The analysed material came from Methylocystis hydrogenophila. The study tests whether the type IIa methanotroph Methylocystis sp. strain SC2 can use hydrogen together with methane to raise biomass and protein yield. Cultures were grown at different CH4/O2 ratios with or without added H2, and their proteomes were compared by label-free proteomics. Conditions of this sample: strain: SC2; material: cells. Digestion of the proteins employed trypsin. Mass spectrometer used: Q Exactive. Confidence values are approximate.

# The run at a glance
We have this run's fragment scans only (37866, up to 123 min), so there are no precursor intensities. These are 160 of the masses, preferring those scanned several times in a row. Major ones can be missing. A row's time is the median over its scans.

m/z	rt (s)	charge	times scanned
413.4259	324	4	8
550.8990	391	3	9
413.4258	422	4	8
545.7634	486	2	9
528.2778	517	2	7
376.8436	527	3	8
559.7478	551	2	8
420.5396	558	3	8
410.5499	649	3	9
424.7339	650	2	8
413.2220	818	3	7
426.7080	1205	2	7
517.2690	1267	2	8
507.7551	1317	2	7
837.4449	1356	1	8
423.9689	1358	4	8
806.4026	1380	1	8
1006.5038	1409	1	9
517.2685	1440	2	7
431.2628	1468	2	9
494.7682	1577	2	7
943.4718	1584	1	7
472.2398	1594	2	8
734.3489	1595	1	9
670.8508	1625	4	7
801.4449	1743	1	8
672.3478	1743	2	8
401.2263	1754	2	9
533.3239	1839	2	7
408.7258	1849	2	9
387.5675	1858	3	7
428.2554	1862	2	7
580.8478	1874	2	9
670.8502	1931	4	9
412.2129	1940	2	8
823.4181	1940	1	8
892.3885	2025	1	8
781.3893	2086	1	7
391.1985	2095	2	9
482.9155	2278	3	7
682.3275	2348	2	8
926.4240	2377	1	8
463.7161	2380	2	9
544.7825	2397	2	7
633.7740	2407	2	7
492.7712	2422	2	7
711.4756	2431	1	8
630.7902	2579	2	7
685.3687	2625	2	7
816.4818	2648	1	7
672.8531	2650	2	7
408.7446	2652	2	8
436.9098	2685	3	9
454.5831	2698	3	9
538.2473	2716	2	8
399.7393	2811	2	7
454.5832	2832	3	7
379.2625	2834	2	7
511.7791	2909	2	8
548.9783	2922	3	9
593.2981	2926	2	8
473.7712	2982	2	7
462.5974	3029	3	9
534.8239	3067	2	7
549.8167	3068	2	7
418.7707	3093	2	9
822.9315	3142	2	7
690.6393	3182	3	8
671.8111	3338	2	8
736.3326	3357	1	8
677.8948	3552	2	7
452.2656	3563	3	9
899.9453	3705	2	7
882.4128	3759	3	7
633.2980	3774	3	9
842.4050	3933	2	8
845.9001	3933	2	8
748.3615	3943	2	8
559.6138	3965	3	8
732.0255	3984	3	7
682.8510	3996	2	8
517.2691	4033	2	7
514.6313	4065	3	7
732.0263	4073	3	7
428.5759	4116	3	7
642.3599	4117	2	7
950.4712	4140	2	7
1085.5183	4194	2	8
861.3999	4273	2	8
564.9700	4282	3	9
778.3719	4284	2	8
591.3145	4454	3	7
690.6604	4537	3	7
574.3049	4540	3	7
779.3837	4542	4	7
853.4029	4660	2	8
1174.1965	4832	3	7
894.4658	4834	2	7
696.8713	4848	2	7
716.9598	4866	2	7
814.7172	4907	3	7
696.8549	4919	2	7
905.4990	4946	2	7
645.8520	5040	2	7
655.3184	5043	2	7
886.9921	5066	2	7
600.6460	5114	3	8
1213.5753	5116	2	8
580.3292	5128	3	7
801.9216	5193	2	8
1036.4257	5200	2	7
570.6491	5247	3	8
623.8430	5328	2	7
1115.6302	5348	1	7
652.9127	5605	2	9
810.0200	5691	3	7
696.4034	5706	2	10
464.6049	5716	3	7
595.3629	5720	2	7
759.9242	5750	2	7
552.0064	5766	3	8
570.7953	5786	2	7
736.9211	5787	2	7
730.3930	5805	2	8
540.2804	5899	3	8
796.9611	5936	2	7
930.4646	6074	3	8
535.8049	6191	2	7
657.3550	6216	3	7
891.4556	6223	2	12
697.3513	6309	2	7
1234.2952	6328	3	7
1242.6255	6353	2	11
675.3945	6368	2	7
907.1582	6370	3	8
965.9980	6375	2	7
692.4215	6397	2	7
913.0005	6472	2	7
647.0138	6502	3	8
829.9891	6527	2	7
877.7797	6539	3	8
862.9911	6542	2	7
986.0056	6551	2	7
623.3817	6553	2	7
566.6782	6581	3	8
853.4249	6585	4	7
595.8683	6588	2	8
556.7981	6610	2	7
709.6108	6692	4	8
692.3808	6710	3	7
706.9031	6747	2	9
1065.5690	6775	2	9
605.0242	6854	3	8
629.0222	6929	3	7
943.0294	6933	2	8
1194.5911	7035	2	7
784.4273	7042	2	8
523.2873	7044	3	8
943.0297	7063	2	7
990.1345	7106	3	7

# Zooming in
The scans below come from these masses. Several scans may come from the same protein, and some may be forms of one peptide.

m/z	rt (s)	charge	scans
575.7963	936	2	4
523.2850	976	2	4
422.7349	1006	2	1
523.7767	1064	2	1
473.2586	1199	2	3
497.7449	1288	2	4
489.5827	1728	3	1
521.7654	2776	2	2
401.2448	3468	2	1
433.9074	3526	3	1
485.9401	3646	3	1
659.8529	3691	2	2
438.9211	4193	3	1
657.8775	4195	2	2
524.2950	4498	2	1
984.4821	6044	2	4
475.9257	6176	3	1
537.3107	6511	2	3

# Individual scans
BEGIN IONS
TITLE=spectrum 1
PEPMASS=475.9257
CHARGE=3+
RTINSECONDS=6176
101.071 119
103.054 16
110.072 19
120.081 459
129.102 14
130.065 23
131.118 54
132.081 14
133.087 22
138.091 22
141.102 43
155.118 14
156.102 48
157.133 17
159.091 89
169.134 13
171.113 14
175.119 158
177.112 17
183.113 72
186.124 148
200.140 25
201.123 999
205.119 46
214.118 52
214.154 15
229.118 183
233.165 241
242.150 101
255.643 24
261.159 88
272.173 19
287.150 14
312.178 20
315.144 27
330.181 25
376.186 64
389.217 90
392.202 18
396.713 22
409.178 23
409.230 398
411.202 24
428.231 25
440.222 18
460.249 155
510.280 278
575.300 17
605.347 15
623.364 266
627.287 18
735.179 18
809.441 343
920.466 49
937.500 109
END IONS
Match: DLFLQWLTPHR
How sure: confident
Peak labels: {"201.123": "a2", "120.081": "imm F", "409.230": "y3", "809.441": "y6", "510.280": "y4", "623.364": "y5", "233.165": "internal-LF-CO", "229.118": "b2", "175.119": "y1", "460.249": "y7-H2O²⁺", "101.071": "imm Q", "937.500": "y7", "242.150": "internal-LQ", "389.217": "internal-FLQ", "159.091": "imm W", "261.159": "internal-LF", "376.186": "b3", "920.466": "y7-NH3", "205.119": "y3²⁺", "315.144": "internal-QW", "428.231": "internal-LQW", "255.643": "y4²⁺", "396.713": "y6-NH3²⁺", "312.178": "y2", "110.072": "imm H", "392.202": "y3-NH3", "575.300": "internal-FLQW", "605.347": "y5-H2O", "214.154": "internal-LQ-CO", "287.150": "internal-QW-CO"}

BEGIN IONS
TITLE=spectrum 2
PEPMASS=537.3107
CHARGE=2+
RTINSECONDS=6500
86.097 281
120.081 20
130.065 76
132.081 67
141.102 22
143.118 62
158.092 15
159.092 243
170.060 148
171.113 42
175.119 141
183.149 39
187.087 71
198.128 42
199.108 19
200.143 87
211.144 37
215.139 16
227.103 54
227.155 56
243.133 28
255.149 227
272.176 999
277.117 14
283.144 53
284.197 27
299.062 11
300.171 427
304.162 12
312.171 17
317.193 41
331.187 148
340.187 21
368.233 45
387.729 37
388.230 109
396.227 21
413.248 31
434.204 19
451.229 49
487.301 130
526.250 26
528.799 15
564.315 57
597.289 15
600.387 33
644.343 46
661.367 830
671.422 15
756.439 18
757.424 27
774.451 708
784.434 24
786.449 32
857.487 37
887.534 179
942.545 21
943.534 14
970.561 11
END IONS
Match: WILPLFER
How sure: confident
Peak labels: {"272.176": "a2", "661.367": "y5", "774.451": "y6", "300.171": "b2", "86.097": "imm L/I", "159.092": "imm W", "887.534": "y7", "331.187": "y5²⁺", "175.119": "y1", "564.315": "y4", "451.229": "y3", "644.343": "y5-NH3", "183.149": "internal-LP-CO", "211.144": "internal-LP", "387.729": "y6²⁺", "757.424": "y6-NH3", "120.081": "imm F", "434.204": "y3-NH3", "756.439": "y6-H2O", "528.799": "precursor-NH3²⁺", "158.092": "y1-NH3", "277.117": "internal-FE", "304.162": "y2"}

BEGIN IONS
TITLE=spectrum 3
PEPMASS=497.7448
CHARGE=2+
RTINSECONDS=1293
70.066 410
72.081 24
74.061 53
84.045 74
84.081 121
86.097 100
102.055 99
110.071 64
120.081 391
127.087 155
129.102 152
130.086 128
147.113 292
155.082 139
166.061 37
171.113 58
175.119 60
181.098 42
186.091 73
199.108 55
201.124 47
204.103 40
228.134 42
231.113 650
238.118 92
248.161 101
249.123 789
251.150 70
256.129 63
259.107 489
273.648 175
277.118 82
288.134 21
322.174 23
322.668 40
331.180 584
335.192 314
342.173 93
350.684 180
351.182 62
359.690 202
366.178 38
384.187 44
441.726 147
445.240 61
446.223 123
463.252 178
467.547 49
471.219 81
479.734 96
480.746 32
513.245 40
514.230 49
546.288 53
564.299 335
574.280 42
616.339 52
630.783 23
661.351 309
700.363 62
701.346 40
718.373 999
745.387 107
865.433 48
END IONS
Match: EFGPTQSTK
How sure: confident
Peak labels: {"718.373": "y7", "249.123": "a2", "331.180": "y6²⁺", "259.107": "b2-H2O", "70.066": "imm P", "120.081": "imm F", "564.299": "y5", "335.192": "y3", "661.351": "y6", "147.113": "y1", "359.690": "y7²⁺", "350.684": "y7-H2O²⁺", "463.252": "y4", "273.648": "y5-H2O²⁺", "127.087": "internal-GP-CO", "129.102": "y1-H2O", "155.082": "internal-GP", "130.086": "y1-NH3", "446.223": "y4-NH3", "84.081": "imm K-NH3", "248.161": "y2", "102.055": "a1", "238.118": "internal-GPT-H2O", "277.118": "b2", "84.045": "imm E-H2O", "256.129": "internal-GPT", "700.363": "y7-H2O", "445.240": "y4-H2O", "171.113": "internal-PT-CO", "199.108": "internal-PT", "74.061": "imm T", "546.288": "y5-H2O", "514.230": "b5-H2O", "865.433": "y8", "384.187": "internal-GPTQ", "181.098": "internal-PT-H2O", "322.668": "y6-NH3²⁺", "701.346": "y7-NH3", "322.174": "y6-H2O²⁺"}

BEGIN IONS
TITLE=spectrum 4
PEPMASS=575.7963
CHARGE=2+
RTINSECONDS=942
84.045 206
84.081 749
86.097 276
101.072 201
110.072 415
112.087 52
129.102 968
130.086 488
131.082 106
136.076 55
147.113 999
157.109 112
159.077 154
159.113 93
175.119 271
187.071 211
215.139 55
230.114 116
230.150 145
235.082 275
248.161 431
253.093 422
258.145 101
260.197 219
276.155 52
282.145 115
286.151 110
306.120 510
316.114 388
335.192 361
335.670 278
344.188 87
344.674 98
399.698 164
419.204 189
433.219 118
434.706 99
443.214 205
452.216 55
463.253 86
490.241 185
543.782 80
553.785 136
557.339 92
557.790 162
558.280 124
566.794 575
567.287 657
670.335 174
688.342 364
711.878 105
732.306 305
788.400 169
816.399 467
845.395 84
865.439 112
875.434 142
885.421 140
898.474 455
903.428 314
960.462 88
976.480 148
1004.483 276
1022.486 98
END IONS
Compared with scan 3, the neutral mass is about 156.10 Da heavier. Shared peaks include that scan's y1, y2, y3, y4 and y8. Moved by the same mass: that scan's b2 to 433.219 (b3 here).
Match: REFGPTQSTK
How sure: confident
Peak labels: {"147.113": "y1", "129.102": "y1-H2O", "84.081": "imm K-NH3", "567.287": "precursor-NH3²⁺", "566.794": "precursor-H2O²⁺", "130.086": "y1-NH3", "816.399": "b7", "248.161": "y2", "688.342": "b6", "335.192": "y3", "903.428": "b8", "335.670": "b6-H2O²⁺", "1004.483": "b9", "84.045": "imm E-H2O", "443.214": "b8-H2O²⁺", "101.072": "imm Q", "490.241": "b4", "670.335": "b6-H2O", "788.400": "a7", "399.698": "b7-H2O²⁺", "976.480": "y9-H2O", "230.150": "y2-H2O", "875.434": "a8", "885.421": "b8-H2O", "433.219": "b3", "230.114": "internal-TQ", "865.439": "y8", "286.151": "b2", "344.674": "b6²⁺", "463.253": "y4", "452.216": "b8²⁺", "112.087": "imm R-NH3"}

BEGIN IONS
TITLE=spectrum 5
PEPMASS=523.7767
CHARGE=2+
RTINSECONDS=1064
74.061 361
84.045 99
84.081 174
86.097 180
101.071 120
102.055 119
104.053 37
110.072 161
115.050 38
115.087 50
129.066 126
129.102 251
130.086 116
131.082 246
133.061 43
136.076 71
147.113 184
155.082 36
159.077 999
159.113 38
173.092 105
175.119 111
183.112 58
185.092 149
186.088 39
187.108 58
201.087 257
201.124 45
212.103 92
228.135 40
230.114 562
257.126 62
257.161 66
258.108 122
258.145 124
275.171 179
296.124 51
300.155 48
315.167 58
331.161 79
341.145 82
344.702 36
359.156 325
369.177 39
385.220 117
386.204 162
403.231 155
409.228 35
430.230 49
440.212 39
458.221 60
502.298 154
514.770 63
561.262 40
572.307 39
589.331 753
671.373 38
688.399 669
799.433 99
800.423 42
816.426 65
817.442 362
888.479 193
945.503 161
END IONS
Match: TGAQ[+0.9840]VSVQQK
How sure: confident
Peak labels: {"159.077": "b2", "589.331": "y5", "688.399": "y6", "230.114": "b3", "817.442": "y7", "74.061": "a1", "359.156": "b4", "201.087": "internal-AQ[+0.9840]", "129.102": "y1-H2O", "131.082": "a2", "888.479": "y8", "147.113": "y1", "275.171": "y2", "84.081": "imm K-NH3", "386.204": "y3-NH3", "945.503": "y9", "403.231": "y3", "502.298": "y4", "129.066": "internal-GA", "258.145": "y2-NH3", "258.108": "internal-GAQ[+0.9840]", "101.071": "imm Q", "385.220": "y3-H2O", "130.086": "y1-NH3", "173.092": "internal-AQ[+0.9840]-CO", "799.433": "y7-H2O", "84.045": "imm Q-NH3", "212.103": "b3-H2O", "341.145": "b4-H2O", "331.161": "a4", "257.161": "y2-H2O", "514.770": "precursor-H2O²⁺", "257.126": "internal-QQ", "458.221": "b5", "315.167": "internal-SVQ", "187.108": "internal-VS", "430.230": "a5", "300.155": "internal-AQ[+0.9840]V", "800.423": "y7-NH3", "228.135": "internal-VQ", "572.307": "y5-NH3", "440.212": "b5-H2O", "671.373": "y6-NH3", "159.113": "internal-VS-CO", "344.702": "y6²⁺", "409.228": "y7²⁺"}

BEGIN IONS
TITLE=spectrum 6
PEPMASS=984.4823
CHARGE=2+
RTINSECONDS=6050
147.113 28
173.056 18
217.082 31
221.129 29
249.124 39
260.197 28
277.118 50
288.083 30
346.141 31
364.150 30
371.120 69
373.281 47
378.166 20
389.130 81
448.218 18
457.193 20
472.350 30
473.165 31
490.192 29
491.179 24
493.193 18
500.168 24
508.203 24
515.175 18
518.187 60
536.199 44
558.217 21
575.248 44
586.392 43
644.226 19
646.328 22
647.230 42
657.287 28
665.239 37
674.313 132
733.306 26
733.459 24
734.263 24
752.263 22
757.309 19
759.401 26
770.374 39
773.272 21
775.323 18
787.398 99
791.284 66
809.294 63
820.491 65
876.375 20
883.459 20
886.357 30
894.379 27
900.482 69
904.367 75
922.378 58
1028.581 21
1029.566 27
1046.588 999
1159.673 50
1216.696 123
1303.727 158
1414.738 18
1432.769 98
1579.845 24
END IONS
Match: GDDTFESGIPESFNVLIK
How sure: confident
Peak labels: {"1046.588": "y9", "1303.727": "y12", "674.313": "internal-PESFNV", "1216.696": "y11", "1432.769": "y13", "389.130": "b4", "904.367": "b9-H2O", "371.120": "b4-H2O", "791.284": "b8-H2O", "820.491": "y7", "809.294": "b8", "518.187": "b5-H2O", "922.378": "b9", "1159.673": "y10", "277.118": "internal-FE", "373.281": "y3", "575.248": "internal-PESFN", "536.199": "b5", "586.392": "y5", "647.230": "b6-H2O", "249.124": "internal-TF", "665.239": "b6", "346.141": "internal-DTF-H2O", "217.082": "internal-DT", "288.083": "b3", "472.350": "y4", "364.150": "internal-DTF", "221.129": "internal-TF-CO", "260.197": "y2", "147.113": "y1", "1029.566": "y9-NH3", "894.379": "a9", "733.459": "y6", "734.263": "b7-H2O", "1579.845": "y14", "508.203": "a5", "1028.581": "y9-H2O", "378.166": "internal-TFE", "173.056": "b2", "448.218": "internal-SFNV", "493.193": "internal-DTFE"}

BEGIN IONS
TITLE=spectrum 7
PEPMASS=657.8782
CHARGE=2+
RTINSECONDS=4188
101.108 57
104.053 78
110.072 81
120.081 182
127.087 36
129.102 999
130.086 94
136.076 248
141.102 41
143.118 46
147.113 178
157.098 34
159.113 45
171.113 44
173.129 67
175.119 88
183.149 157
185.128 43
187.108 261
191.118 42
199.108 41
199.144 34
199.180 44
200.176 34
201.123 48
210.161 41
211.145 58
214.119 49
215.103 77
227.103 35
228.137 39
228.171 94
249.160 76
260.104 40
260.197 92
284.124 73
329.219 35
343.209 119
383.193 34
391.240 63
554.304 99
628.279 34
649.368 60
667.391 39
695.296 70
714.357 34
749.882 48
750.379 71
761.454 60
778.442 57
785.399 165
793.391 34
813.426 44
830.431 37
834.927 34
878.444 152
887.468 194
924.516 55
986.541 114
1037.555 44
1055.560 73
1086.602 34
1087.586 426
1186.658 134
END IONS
Match: KVTVGYIYMLK
How sure: confident
Peak labels: {"129.102": "y1-H2O", "1087.586": "y9", "136.076": "imm Y", "887.468": "y7", "147.113": "y1", "1186.658": "y10", "986.541": "y8", "554.304": "y4", "228.171": "b2", "130.086": "y1-NH3", "260.197": "y2", "104.053": "imm M", "1055.560": "b9", "391.240": "y3", "761.454": "b7", "649.368": "precursor-NH3²⁺", "211.145": "b2-NH3", "101.108": "a1", "924.516": "b8", "813.426": "y6-NH3", "1037.555": "b9-H2O", "210.161": "b2-H2O", "667.391": "y5", "329.219": "b3", "200.176": "a2"}

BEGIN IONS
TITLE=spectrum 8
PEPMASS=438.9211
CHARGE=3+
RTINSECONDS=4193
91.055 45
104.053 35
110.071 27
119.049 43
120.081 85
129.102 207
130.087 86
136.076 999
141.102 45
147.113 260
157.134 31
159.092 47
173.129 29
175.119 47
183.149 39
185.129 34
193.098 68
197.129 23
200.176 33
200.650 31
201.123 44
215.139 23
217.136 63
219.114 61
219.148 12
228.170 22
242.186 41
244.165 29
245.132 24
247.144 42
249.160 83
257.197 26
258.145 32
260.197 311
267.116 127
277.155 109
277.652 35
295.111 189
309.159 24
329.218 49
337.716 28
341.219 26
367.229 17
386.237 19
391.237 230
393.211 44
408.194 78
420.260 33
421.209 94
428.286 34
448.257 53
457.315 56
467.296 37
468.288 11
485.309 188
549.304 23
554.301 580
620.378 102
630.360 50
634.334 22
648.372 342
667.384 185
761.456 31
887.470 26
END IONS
The same neutral mass as scan 7, in a different charge state and at about the same time. The peaks in common include that scan's b3, b7, y1, y2, y3, y4, y5 and y7.
Match: KVTVGYIYMLK
How sure: confident
Peak labels: {"136.076": "imm Y", "554.301": "y4", "648.372": "b6", "260.197": "y2", "147.113": "y1", "391.237": "y3", "129.102": "y1-H2O", "295.111": "internal-YM", "485.309": "b5", "667.384": "y5", "267.116": "internal-YM-CO", "277.155": "internal-YI", "620.378": "a6", "421.209": "internal-TVGY", "130.087": "y1-NH3", "249.160": "internal-YI-CO", "408.194": "internal-IYM", "217.136": "internal-ML-CO", "457.315": "a5", "630.360": "b6-H2O", "329.218": "b3", "201.123": "internal-VT", "242.186": "y2-H2O", "467.296": "b5-H2O", "104.053": "imm M", "277.652": "y4²⁺", "428.286": "b4", "200.176": "a2", "258.145": "internal-TVG", "761.456": "b7", "173.129": "internal-VT-CO", "887.470": "y7", "245.132": "internal-ML", "228.170": "b2"}

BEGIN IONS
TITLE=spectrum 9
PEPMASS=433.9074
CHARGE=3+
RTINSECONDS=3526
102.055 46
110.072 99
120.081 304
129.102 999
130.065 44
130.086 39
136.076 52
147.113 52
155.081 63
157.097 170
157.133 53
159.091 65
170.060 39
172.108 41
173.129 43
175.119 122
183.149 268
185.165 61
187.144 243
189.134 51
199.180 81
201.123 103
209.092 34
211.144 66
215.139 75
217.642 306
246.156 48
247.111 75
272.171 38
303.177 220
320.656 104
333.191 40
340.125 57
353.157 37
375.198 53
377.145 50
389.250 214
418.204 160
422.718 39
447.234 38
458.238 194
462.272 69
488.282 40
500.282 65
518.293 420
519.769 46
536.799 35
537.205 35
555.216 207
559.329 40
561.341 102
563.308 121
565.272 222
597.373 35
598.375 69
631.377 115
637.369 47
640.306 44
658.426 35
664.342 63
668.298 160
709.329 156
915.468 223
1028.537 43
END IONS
Match: GVPIATPVFDGAR
How sure: confident
Peak labels: {"129.102": "a2", "120.081": "imm F", "183.149": "internal-PI-CO", "915.468": "y9-H2O", "565.272": "y5", "303.177": "y3", "458.238": "y9-H2O²⁺", "157.097": "b2", "418.204": "y4", "175.119": "y1", "563.308": "y11-H2O²⁺", "211.144": "internal-PI", "664.342": "y6", "246.156": "y2", "422.718": "y8-H2O²⁺"}

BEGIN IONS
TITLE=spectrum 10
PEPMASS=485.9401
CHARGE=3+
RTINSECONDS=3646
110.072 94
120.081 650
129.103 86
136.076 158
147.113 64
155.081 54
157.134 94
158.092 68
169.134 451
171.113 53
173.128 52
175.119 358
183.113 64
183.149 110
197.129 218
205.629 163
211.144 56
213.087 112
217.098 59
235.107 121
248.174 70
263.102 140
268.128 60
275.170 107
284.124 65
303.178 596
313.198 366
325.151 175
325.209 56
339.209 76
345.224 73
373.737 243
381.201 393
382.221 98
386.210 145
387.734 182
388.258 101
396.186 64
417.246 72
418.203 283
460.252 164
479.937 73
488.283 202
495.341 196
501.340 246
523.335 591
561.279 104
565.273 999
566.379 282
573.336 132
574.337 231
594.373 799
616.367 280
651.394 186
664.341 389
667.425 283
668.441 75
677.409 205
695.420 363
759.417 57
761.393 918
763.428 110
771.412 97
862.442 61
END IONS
Compared with scan 9, the neutral mass is about 156.10 Da heavier. Recurring here: scan 9's y1, y3, y4, y5 and y6. Moved by the same mass: scan 9's b2 to 313.198 (b3 here).
Match: RGVPIATPVFDGAR
How sure: confident
Peak labels: {"565.273": "y5", "761.393": "y7", "594.373": "b6", "120.081": "imm F", "303.178": "y3", "523.335": "b5", "169.134": "internal-VP-CO", "381.201": "y7²⁺", "664.341": "y6", "313.198": "b3", "695.420": "b7", "175.119": "y1", "667.425": "a7", "418.203": "y4", "566.379": "a6", "197.129": "internal-VP", "677.409": "b7-H2O", "495.341": "a5", "387.734": "b8-H2O²⁺", "205.629": "b4²⁺", "263.102": "internal-FD", "235.107": "internal-FD-CO", "183.149": "internal-PI-CO", "339.209": "b7-H2O²⁺", "479.937": "precursor-H2O³⁺", "158.092": "y1-NH3", "862.442": "y8", "211.144": "internal-PI"}

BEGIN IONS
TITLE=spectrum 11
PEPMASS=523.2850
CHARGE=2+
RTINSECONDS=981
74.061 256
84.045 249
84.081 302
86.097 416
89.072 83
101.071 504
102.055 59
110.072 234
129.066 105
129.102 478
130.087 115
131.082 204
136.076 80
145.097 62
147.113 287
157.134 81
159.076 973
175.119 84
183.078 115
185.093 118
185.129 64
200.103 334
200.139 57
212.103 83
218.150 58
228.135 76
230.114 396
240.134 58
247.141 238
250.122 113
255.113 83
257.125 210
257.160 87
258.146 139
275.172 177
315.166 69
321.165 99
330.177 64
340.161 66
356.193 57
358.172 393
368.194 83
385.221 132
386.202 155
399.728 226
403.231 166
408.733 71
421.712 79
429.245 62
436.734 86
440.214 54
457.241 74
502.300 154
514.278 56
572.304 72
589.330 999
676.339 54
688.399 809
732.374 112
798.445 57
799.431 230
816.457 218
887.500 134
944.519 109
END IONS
Relative to scan 5, this peptide measures about 0.98 Da lighter. Shared peaks include scan 5's b2, b3, y1, y2, y3, y4, y5 and y6. Moved by the same mass, divided by the ion's charge: that scan's b4 to 358.172, b5 to 457.241, y7 to 816.457, y7²⁺ to 408.733, y8 to 887.500.
Match: TGAQVSVQQK
How sure: confident
Peak labels: {"589.330": "y5", "159.076": "b2", "688.399": "y6", "101.071": "imm Q", "129.102": "y1-H2O", "230.114": "b3", "358.172": "b4", "200.103": "internal-AQ", "84.081": "imm K-NH3", "147.113": "y1", "74.061": "a1", "84.045": "imm Q-NH3", "799.431": "y7-NH3", "399.728": "y7-H2O²⁺", "816.457": "y7", "257.125": "internal-QQ", "131.082": "a2", "275.172": "y2", "403.231": "y3", "386.202": "y3-NH3", "502.300": "y4", "258.146": "y2-NH3", "887.500": "y8", "385.221": "y3-H2O", "130.087": "y1-NH3", "944.519": "y9", "129.066": "internal-GA", "257.160": "y2-H2O", "212.103": "b3-H2O", "228.135": "internal-QV", "457.241": "b5", "572.304": "y5-NH3", "408.733": "y7²⁺", "315.166": "internal-QVS", "340.161": "b4-H2O", "330.177": "a4", "429.245": "a5", "798.445": "y7-H2O", "200.139": "internal-QV-CO", "356.193": "internal-VQQ", "514.278": "precursor-H2O²⁺", "440.214": "b5-NH3"}

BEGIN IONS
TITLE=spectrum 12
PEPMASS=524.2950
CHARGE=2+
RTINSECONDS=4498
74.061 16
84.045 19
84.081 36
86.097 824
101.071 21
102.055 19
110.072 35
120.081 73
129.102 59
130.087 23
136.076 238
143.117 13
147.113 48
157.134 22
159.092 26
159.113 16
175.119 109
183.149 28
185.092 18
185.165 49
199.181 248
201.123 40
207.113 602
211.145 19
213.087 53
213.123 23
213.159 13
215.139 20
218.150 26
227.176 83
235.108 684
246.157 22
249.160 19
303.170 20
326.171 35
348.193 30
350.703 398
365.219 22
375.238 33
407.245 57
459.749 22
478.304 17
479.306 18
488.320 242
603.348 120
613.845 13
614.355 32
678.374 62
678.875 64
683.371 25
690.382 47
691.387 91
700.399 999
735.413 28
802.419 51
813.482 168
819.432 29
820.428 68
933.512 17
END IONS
Match: AYLPDLSLR
How sure: confident
Peak labels: {"700.399": "y6", "86.097": "imm L/I", "235.108": "b2", "207.113": "a2", "350.703": "y6²⁺", "488.320": "y4", "136.076": "imm Y", "813.482": "y7", "603.348": "y5", "175.119": "y1", "407.245": "y7²⁺", "213.087": "internal-PD", "201.123": "internal-LS", "326.171": "internal-LPD", "375.238": "y3", "348.193": "b3", "183.149": "internal-LP-CO", "683.371": "y6-NH3", "211.145": "internal-LP", "185.092": "internal-PD-CO"}

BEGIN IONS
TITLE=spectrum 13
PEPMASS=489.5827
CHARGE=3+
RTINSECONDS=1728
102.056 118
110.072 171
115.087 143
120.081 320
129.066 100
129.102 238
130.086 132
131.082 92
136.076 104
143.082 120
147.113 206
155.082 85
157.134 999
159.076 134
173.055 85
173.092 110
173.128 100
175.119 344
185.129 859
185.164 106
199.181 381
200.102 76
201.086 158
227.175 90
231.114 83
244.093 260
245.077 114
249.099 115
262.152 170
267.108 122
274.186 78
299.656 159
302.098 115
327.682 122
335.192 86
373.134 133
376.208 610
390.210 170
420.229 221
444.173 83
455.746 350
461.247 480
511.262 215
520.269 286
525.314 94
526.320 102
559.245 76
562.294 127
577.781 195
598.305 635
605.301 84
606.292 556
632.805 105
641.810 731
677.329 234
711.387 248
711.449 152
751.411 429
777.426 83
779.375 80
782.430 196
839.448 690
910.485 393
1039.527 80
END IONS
Match: LAAGDEAGALHAQSR
How sure: confident
Peak labels: {"157.134": "a2", "185.129": "b2", "641.810": "y13²⁺", "839.448": "y8", "598.305": "y5", "606.292": "y12²⁺", "461.247": "y4", "910.485": "y9", "455.746": "y9²⁺", "175.119": "y1", "520.269": "y10²⁺", "244.093": "internal-AGD", "711.387": "y6", "677.329": "y14²⁺", "420.229": "y8²⁺", "511.262": "y10-H2O²⁺", "782.430": "y7", "577.781": "y11²⁺", "110.072": "imm H", "262.152": "y2", "390.210": "y3", "299.656": "y5²⁺", "201.086": "internal-EA", "115.087": "internal-AA-CO", "373.134": "internal-AGDE", "143.082": "internal-AA", "102.056": "imm E", "302.098": "internal-GDE", "245.077": "internal-DE", "173.092": "internal-EA-CO", "632.805": "y13-H2O²⁺", "129.066": "internal-AG", "173.055": "internal-GD", "1039.527": "y10", "200.102": "internal-AQ"}

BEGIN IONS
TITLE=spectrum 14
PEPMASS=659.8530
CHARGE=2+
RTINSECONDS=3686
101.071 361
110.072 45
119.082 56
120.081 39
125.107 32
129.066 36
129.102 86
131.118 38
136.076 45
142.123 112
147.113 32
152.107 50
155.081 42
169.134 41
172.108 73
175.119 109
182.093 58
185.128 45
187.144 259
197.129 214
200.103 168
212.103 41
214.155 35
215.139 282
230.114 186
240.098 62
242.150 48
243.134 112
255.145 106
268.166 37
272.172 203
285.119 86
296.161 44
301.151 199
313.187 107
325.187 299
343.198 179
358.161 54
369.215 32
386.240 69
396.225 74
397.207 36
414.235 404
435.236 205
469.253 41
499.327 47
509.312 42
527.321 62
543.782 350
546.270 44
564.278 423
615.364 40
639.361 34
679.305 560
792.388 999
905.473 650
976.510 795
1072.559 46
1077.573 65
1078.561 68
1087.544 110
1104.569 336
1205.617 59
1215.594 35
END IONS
Match: LTQAILDEYPR
How sure: confident
Peak labels: {"792.388": "y6", "976.510": "y8", "905.473": "y7", "679.305": "y5", "564.278": "y4", "414.235": "b4", "101.071": "imm Q", "543.782": "y9-H2O²⁺", "1104.569": "y9", "325.187": "b3-H2O", "215.139": "b2", "187.144": "a2", "197.129": "b2-H2O", "435.236": "y3", "272.172": "y2", "301.151": "internal-TQA", "230.114": "internal-TQ", "343.198": "b3", "200.103": "internal-QA", "1087.544": "y9-NH3", "175.119": "y1", "313.187": "internal-QAI", "255.145": "y2-NH3", "396.225": "b4-H2O", "172.108": "internal-QA-CO", "386.240": "a4", "527.321": "b5", "1205.617": "y10", "358.161": "internal-LDE", "499.327": "a5", "185.128": "internal-AI", "136.076": "imm Y", "546.270": "y4-H2O", "509.312": "b5-H2O", "212.103": "internal-TQ-H2O", "397.207": "b4-NH3"}

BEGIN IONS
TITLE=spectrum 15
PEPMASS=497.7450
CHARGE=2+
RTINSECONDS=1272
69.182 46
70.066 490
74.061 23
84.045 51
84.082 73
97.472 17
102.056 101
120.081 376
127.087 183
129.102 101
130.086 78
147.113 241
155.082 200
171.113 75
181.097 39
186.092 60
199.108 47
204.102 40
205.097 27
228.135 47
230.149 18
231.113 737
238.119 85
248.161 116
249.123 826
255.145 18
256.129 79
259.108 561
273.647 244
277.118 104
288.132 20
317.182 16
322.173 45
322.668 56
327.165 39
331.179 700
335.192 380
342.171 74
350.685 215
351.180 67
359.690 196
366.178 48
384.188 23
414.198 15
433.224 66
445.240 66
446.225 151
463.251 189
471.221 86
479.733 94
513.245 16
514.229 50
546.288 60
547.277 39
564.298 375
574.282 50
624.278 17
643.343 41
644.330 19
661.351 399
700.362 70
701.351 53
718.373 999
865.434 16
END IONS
The same precursor as scan 3 and at about the same time. Shared peaks include scan 3's y3, y4, y5, y6, y6²⁺, y7, y7²⁺ and y8.
Match: EFGPTQSTK
How sure: confident
Peak labels: {"718.373": "y7", "249.123": "a2", "331.179": "y6²⁺", "259.108": "b2-H2O", "70.066": "imm P", "661.351": "y6", "335.192": "y3", "120.081": "imm F", "564.298": "y5", "273.647": "y5-H2O²⁺", "147.113": "y1", "350.685": "y7-H2O²⁺", "155.082": "internal-GP", "359.690": "y7²⁺", "463.251": "y4", "127.087": "internal-GP-CO", "446.225": "y4-NH3", "248.161": "y2", "277.118": "b2", "102.056": "a1", "129.102": "y1-H2O", "238.119": "internal-GPT-H2O", "256.129": "internal-GPT", "130.086": "y1-NH3", "171.113": "internal-PT-CO", "84.082": "imm K-NH3", "700.362": "y7-H2O", "351.180": "y7-NH3²⁺", "445.240": "y4-H2O", "433.224": "y8²⁺", "546.288": "y5-H2O", "322.668": "y6-NH3²⁺", "701.351": "y7-NH3", "84.045": "imm E-H2O", "514.229": "b5-H2O", "199.108": "internal-PT", "322.173": "y6-H2O²⁺", "643.343": "y6-H2O", "327.165": "internal-PTQ", "181.097": "internal-PT-H2O", "547.277": "y5-NH3", "205.097": "internal-FG", "74.061": "imm T", "384.188": "internal-GPTQ", "644.330": "y6-NH3", "230.149": "y2-H2O", "317.182": "y3-H2O", "865.434": "y8", "414.198": "internal-PTQS"}

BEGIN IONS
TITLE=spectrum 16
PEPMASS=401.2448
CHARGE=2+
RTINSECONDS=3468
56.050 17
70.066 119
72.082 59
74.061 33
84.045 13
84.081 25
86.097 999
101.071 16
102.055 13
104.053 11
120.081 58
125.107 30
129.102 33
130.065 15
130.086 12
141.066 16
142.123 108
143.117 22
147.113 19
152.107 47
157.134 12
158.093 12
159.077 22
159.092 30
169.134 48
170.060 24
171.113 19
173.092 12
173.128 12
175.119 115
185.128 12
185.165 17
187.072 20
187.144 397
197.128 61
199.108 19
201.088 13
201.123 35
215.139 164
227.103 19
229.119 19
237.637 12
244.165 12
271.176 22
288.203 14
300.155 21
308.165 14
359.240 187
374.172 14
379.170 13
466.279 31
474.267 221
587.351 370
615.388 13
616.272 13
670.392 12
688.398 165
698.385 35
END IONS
Match: LTLDALR
How sure: fairly confident
Peak labels: {"86.097": "imm L/I", "187.144": "a2", "587.351": "y5", "474.267": "y4", "359.240": "y3", "688.398": "y6", "215.139": "b2", "175.119": "y1", "197.128": "b2-H2O", "201.123": "internal-LD-CO", "74.061": "imm T", "159.077": "internal-DA-CO", "271.176": "y2-NH3", "300.155": "internal-LDA", "187.072": "internal-DA", "229.119": "internal-LD", "288.203": "y2", "157.134": "internal-AL-CO", "670.392": "y6-H2O", "237.637": "y4²⁺", "158.093": "y1-NH3", "185.128": "internal-AL"}

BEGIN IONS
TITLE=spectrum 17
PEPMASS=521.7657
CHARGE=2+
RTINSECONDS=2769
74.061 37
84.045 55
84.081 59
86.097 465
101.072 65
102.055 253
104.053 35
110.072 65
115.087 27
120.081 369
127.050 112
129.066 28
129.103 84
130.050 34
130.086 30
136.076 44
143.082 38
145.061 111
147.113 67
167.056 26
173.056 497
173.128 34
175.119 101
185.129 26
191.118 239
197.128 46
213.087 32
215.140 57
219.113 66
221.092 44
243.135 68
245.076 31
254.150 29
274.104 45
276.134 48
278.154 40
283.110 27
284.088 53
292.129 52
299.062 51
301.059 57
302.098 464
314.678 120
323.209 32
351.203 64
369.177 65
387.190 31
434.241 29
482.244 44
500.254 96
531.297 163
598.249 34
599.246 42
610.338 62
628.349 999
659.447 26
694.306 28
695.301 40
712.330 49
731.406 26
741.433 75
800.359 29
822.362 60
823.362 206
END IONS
Match: GDELPPGVMK
How sure: confident
Peak labels: {"628.349": "y6", "173.056": "b2", "86.097": "imm L/I", "302.098": "b3", "102.055": "imm E", "531.297": "y5", "314.678": "y6²⁺", "145.061": "a2", "129.103": "y1-H2O", "741.433": "y7", "243.135": "internal-EL", "147.113": "y1", "351.203": "internal-PPGV", "84.081": "imm K-NH3", "215.140": "internal-EL-CO", "84.045": "imm E-H2O", "284.088": "b3-H2O", "274.104": "a3", "482.244": "internal-PPGVM", "278.154": "y2", "104.053": "imm M", "245.076": "internal-DE", "130.086": "y1-NH3", "434.241": "y4", "254.150": "internal-PGV"}

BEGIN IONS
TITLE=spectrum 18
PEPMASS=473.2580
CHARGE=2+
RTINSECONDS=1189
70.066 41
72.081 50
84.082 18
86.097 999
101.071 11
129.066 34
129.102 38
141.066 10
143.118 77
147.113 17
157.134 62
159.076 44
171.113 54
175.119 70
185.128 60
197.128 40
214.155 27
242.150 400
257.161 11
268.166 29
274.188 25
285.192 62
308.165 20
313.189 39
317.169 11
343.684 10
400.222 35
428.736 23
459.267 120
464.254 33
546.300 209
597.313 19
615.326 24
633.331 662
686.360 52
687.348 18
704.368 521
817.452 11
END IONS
Match: AGLASSGQVR
How sure: confident
Peak labels: {"86.097": "imm L/I", "633.331": "y6", "704.368": "y7", "242.150": "b3", "546.300": "y5", "459.267": "y4", "143.118": "internal-GL-CO", "175.119": "y1", "285.192": "a4", "157.134": "internal-LA-CO", "185.128": "internal-LA", "171.113": "internal-GL", "686.360": "y7-H2O", "72.081": "imm V", "159.076": "internal-AS", "313.189": "b4", "400.222": "b5", "129.066": "b2", "464.254": "precursor-H2O²⁺", "214.155": "a3", "274.188": "y2", "615.326": "y6-H2O", "428.736": "y9-H2O²⁺", "308.165": "y6-H2O²⁺", "687.348": "y7-NH3", "817.452": "y8", "257.161": "y2-NH3", "317.169": "y6²⁺", "101.071": "a2", "141.066": "internal-AS-H2O", "343.684": "y7-H2O²⁺"}

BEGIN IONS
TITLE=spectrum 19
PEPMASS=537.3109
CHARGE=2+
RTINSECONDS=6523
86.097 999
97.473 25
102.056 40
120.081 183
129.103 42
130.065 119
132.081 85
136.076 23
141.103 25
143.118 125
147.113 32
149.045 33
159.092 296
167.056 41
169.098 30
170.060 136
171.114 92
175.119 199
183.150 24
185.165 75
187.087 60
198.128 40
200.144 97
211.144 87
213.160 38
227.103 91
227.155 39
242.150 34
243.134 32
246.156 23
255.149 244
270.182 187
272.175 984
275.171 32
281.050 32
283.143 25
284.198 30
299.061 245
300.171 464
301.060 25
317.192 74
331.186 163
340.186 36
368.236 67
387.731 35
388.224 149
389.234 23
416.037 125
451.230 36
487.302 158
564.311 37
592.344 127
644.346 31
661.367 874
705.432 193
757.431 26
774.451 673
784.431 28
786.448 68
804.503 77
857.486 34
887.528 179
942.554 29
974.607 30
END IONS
Same precursor as scan 2 and at about the same time. The peaks in common include that scan's y1, y3, y4, y5, y5²⁺, y6, y6²⁺ and y7.
Match: WILPLFER
How sure: confident
Peak labels: {"86.097": "imm L/I", "272.175": "a2", "661.367": "y5", "774.451": "y6", "300.171": "b2", "159.092": "imm W", "175.119": "y1", "120.081": "imm F", "887.528": "y7", "331.186": "y5²⁺", "211.144": "internal-LP", "102.056": "imm E", "564.311": "y4", "451.230": "y3", "387.731": "y6²⁺", "644.346": "y5-NH3", "757.431": "y6-NH3", "183.150": "internal-LP-CO"}

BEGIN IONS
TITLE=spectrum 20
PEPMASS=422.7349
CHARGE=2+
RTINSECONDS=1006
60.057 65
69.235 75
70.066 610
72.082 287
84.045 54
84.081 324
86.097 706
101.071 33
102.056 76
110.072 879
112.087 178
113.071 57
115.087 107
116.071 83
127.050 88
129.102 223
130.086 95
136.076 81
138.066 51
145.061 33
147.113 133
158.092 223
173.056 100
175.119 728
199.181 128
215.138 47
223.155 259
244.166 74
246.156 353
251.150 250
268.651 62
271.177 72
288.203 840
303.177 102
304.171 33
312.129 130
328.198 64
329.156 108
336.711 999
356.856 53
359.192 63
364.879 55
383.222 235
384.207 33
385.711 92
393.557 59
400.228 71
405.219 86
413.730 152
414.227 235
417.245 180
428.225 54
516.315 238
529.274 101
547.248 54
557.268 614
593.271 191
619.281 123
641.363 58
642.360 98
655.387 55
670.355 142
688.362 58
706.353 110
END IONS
Match: GDRVELR
How sure: leaning
Peak labels: {"336.711": "y5²⁺", "288.203": "y2", "175.119": "y1", "86.097": "imm L/I", "557.268": "b5", "72.082": "imm V", "516.315": "y4", "414.227": "precursor-NH3²⁺", "158.092": "y1-NH3", "417.245": "y3", "112.087": "imm R-NH3", "413.730": "precursor-H2O²⁺", "670.355": "b6", "312.129": "b3-NH3", "329.156": "b3", "529.274": "a5", "173.056": "b2", "642.360": "a6", "385.711": "y6-NH3²⁺", "102.056": "imm E", "271.177": "y2-NH3", "400.228": "a4", "328.198": "y5-NH3²⁺", "655.387": "y5-NH3", "84.045": "imm E-H2O", "428.225": "b4", "145.061": "a2"}

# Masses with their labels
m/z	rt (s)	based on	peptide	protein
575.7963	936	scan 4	REFGPTQSTK	3',5'-cyclic-nucleotide phosphodiesterase (A0A3G8M592)
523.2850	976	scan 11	TGAQVSVQQK	ihfB
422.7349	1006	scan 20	GDRVELR (uncertain)	ihfB, if the peptide is right
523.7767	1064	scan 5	TGAQ[+0.9840]VSVQQK	ihfB
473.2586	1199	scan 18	AGLASSGQVR	rpoB
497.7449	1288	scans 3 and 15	EFGPTQSTK	3',5'-cyclic-nucleotide phosphodiesterase (A0A3G8M592)
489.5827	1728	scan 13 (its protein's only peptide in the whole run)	LAAGDEAGALHAQSR	murJ (rests on one peptide)
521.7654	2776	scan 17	GDELPPGVMK	rpoB
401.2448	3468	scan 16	LTLDALR	ABC transporter ATP-binding protein/permease (A0A3G8M9E7)
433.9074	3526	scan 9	GVPIATPVFDGAR	rpoB
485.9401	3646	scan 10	RGVPIATPVFDGAR	rpoB
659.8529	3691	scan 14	LTQAILDEYPR	rpoB
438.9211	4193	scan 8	KVTVGYIYMLK	rpoB
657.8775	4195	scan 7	KVTVGYIYMLK	rpoB
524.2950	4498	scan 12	AYLPDLSLR	ABC transporter ATP-binding protein/permease (A0A3G8M9E7)
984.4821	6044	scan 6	GDDTFESGIPESFNVLIK	rpoB
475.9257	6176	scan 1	DLFLQWLTPHR	ABC transporter ATP-binding protein/permease (A0A3G8M9E7)
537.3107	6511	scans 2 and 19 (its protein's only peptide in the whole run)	WILPLFER	Uncharacterized protein (A0A3G8M6A5) (rests on one peptide)

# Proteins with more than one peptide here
- Scans 1, 12 and 16: 3 peptides of ABC transporter ATP-binding protein/permease (EHO51_00015, A0A3G8M9E7, Methylocystis rosea). These scans cover residues 24-30, 117-127 and 452-460 of its 603 residues.
- Scans 3, 4 and 15: 2 peptides of 3',5'-cyclic-nucleotide phosphodiesterase (EHO51_05620, A0A3G8M592, Methylocystis rosea). These scans cover residues 70-79 of its 86 residues.
- Scans 6, 7, 8, 9, 10, 14, 17 and 18: 7 peptides of DNA-directed RNA polymerase subunit beta (rpoB, A0ABX6EIZ4, Methylocystis rosea). These scans cover residues 1008-1018, 1063-1072, 1199-1212, 1223-1232, 1245-1255 and 1332-1349 of its 1378 residues.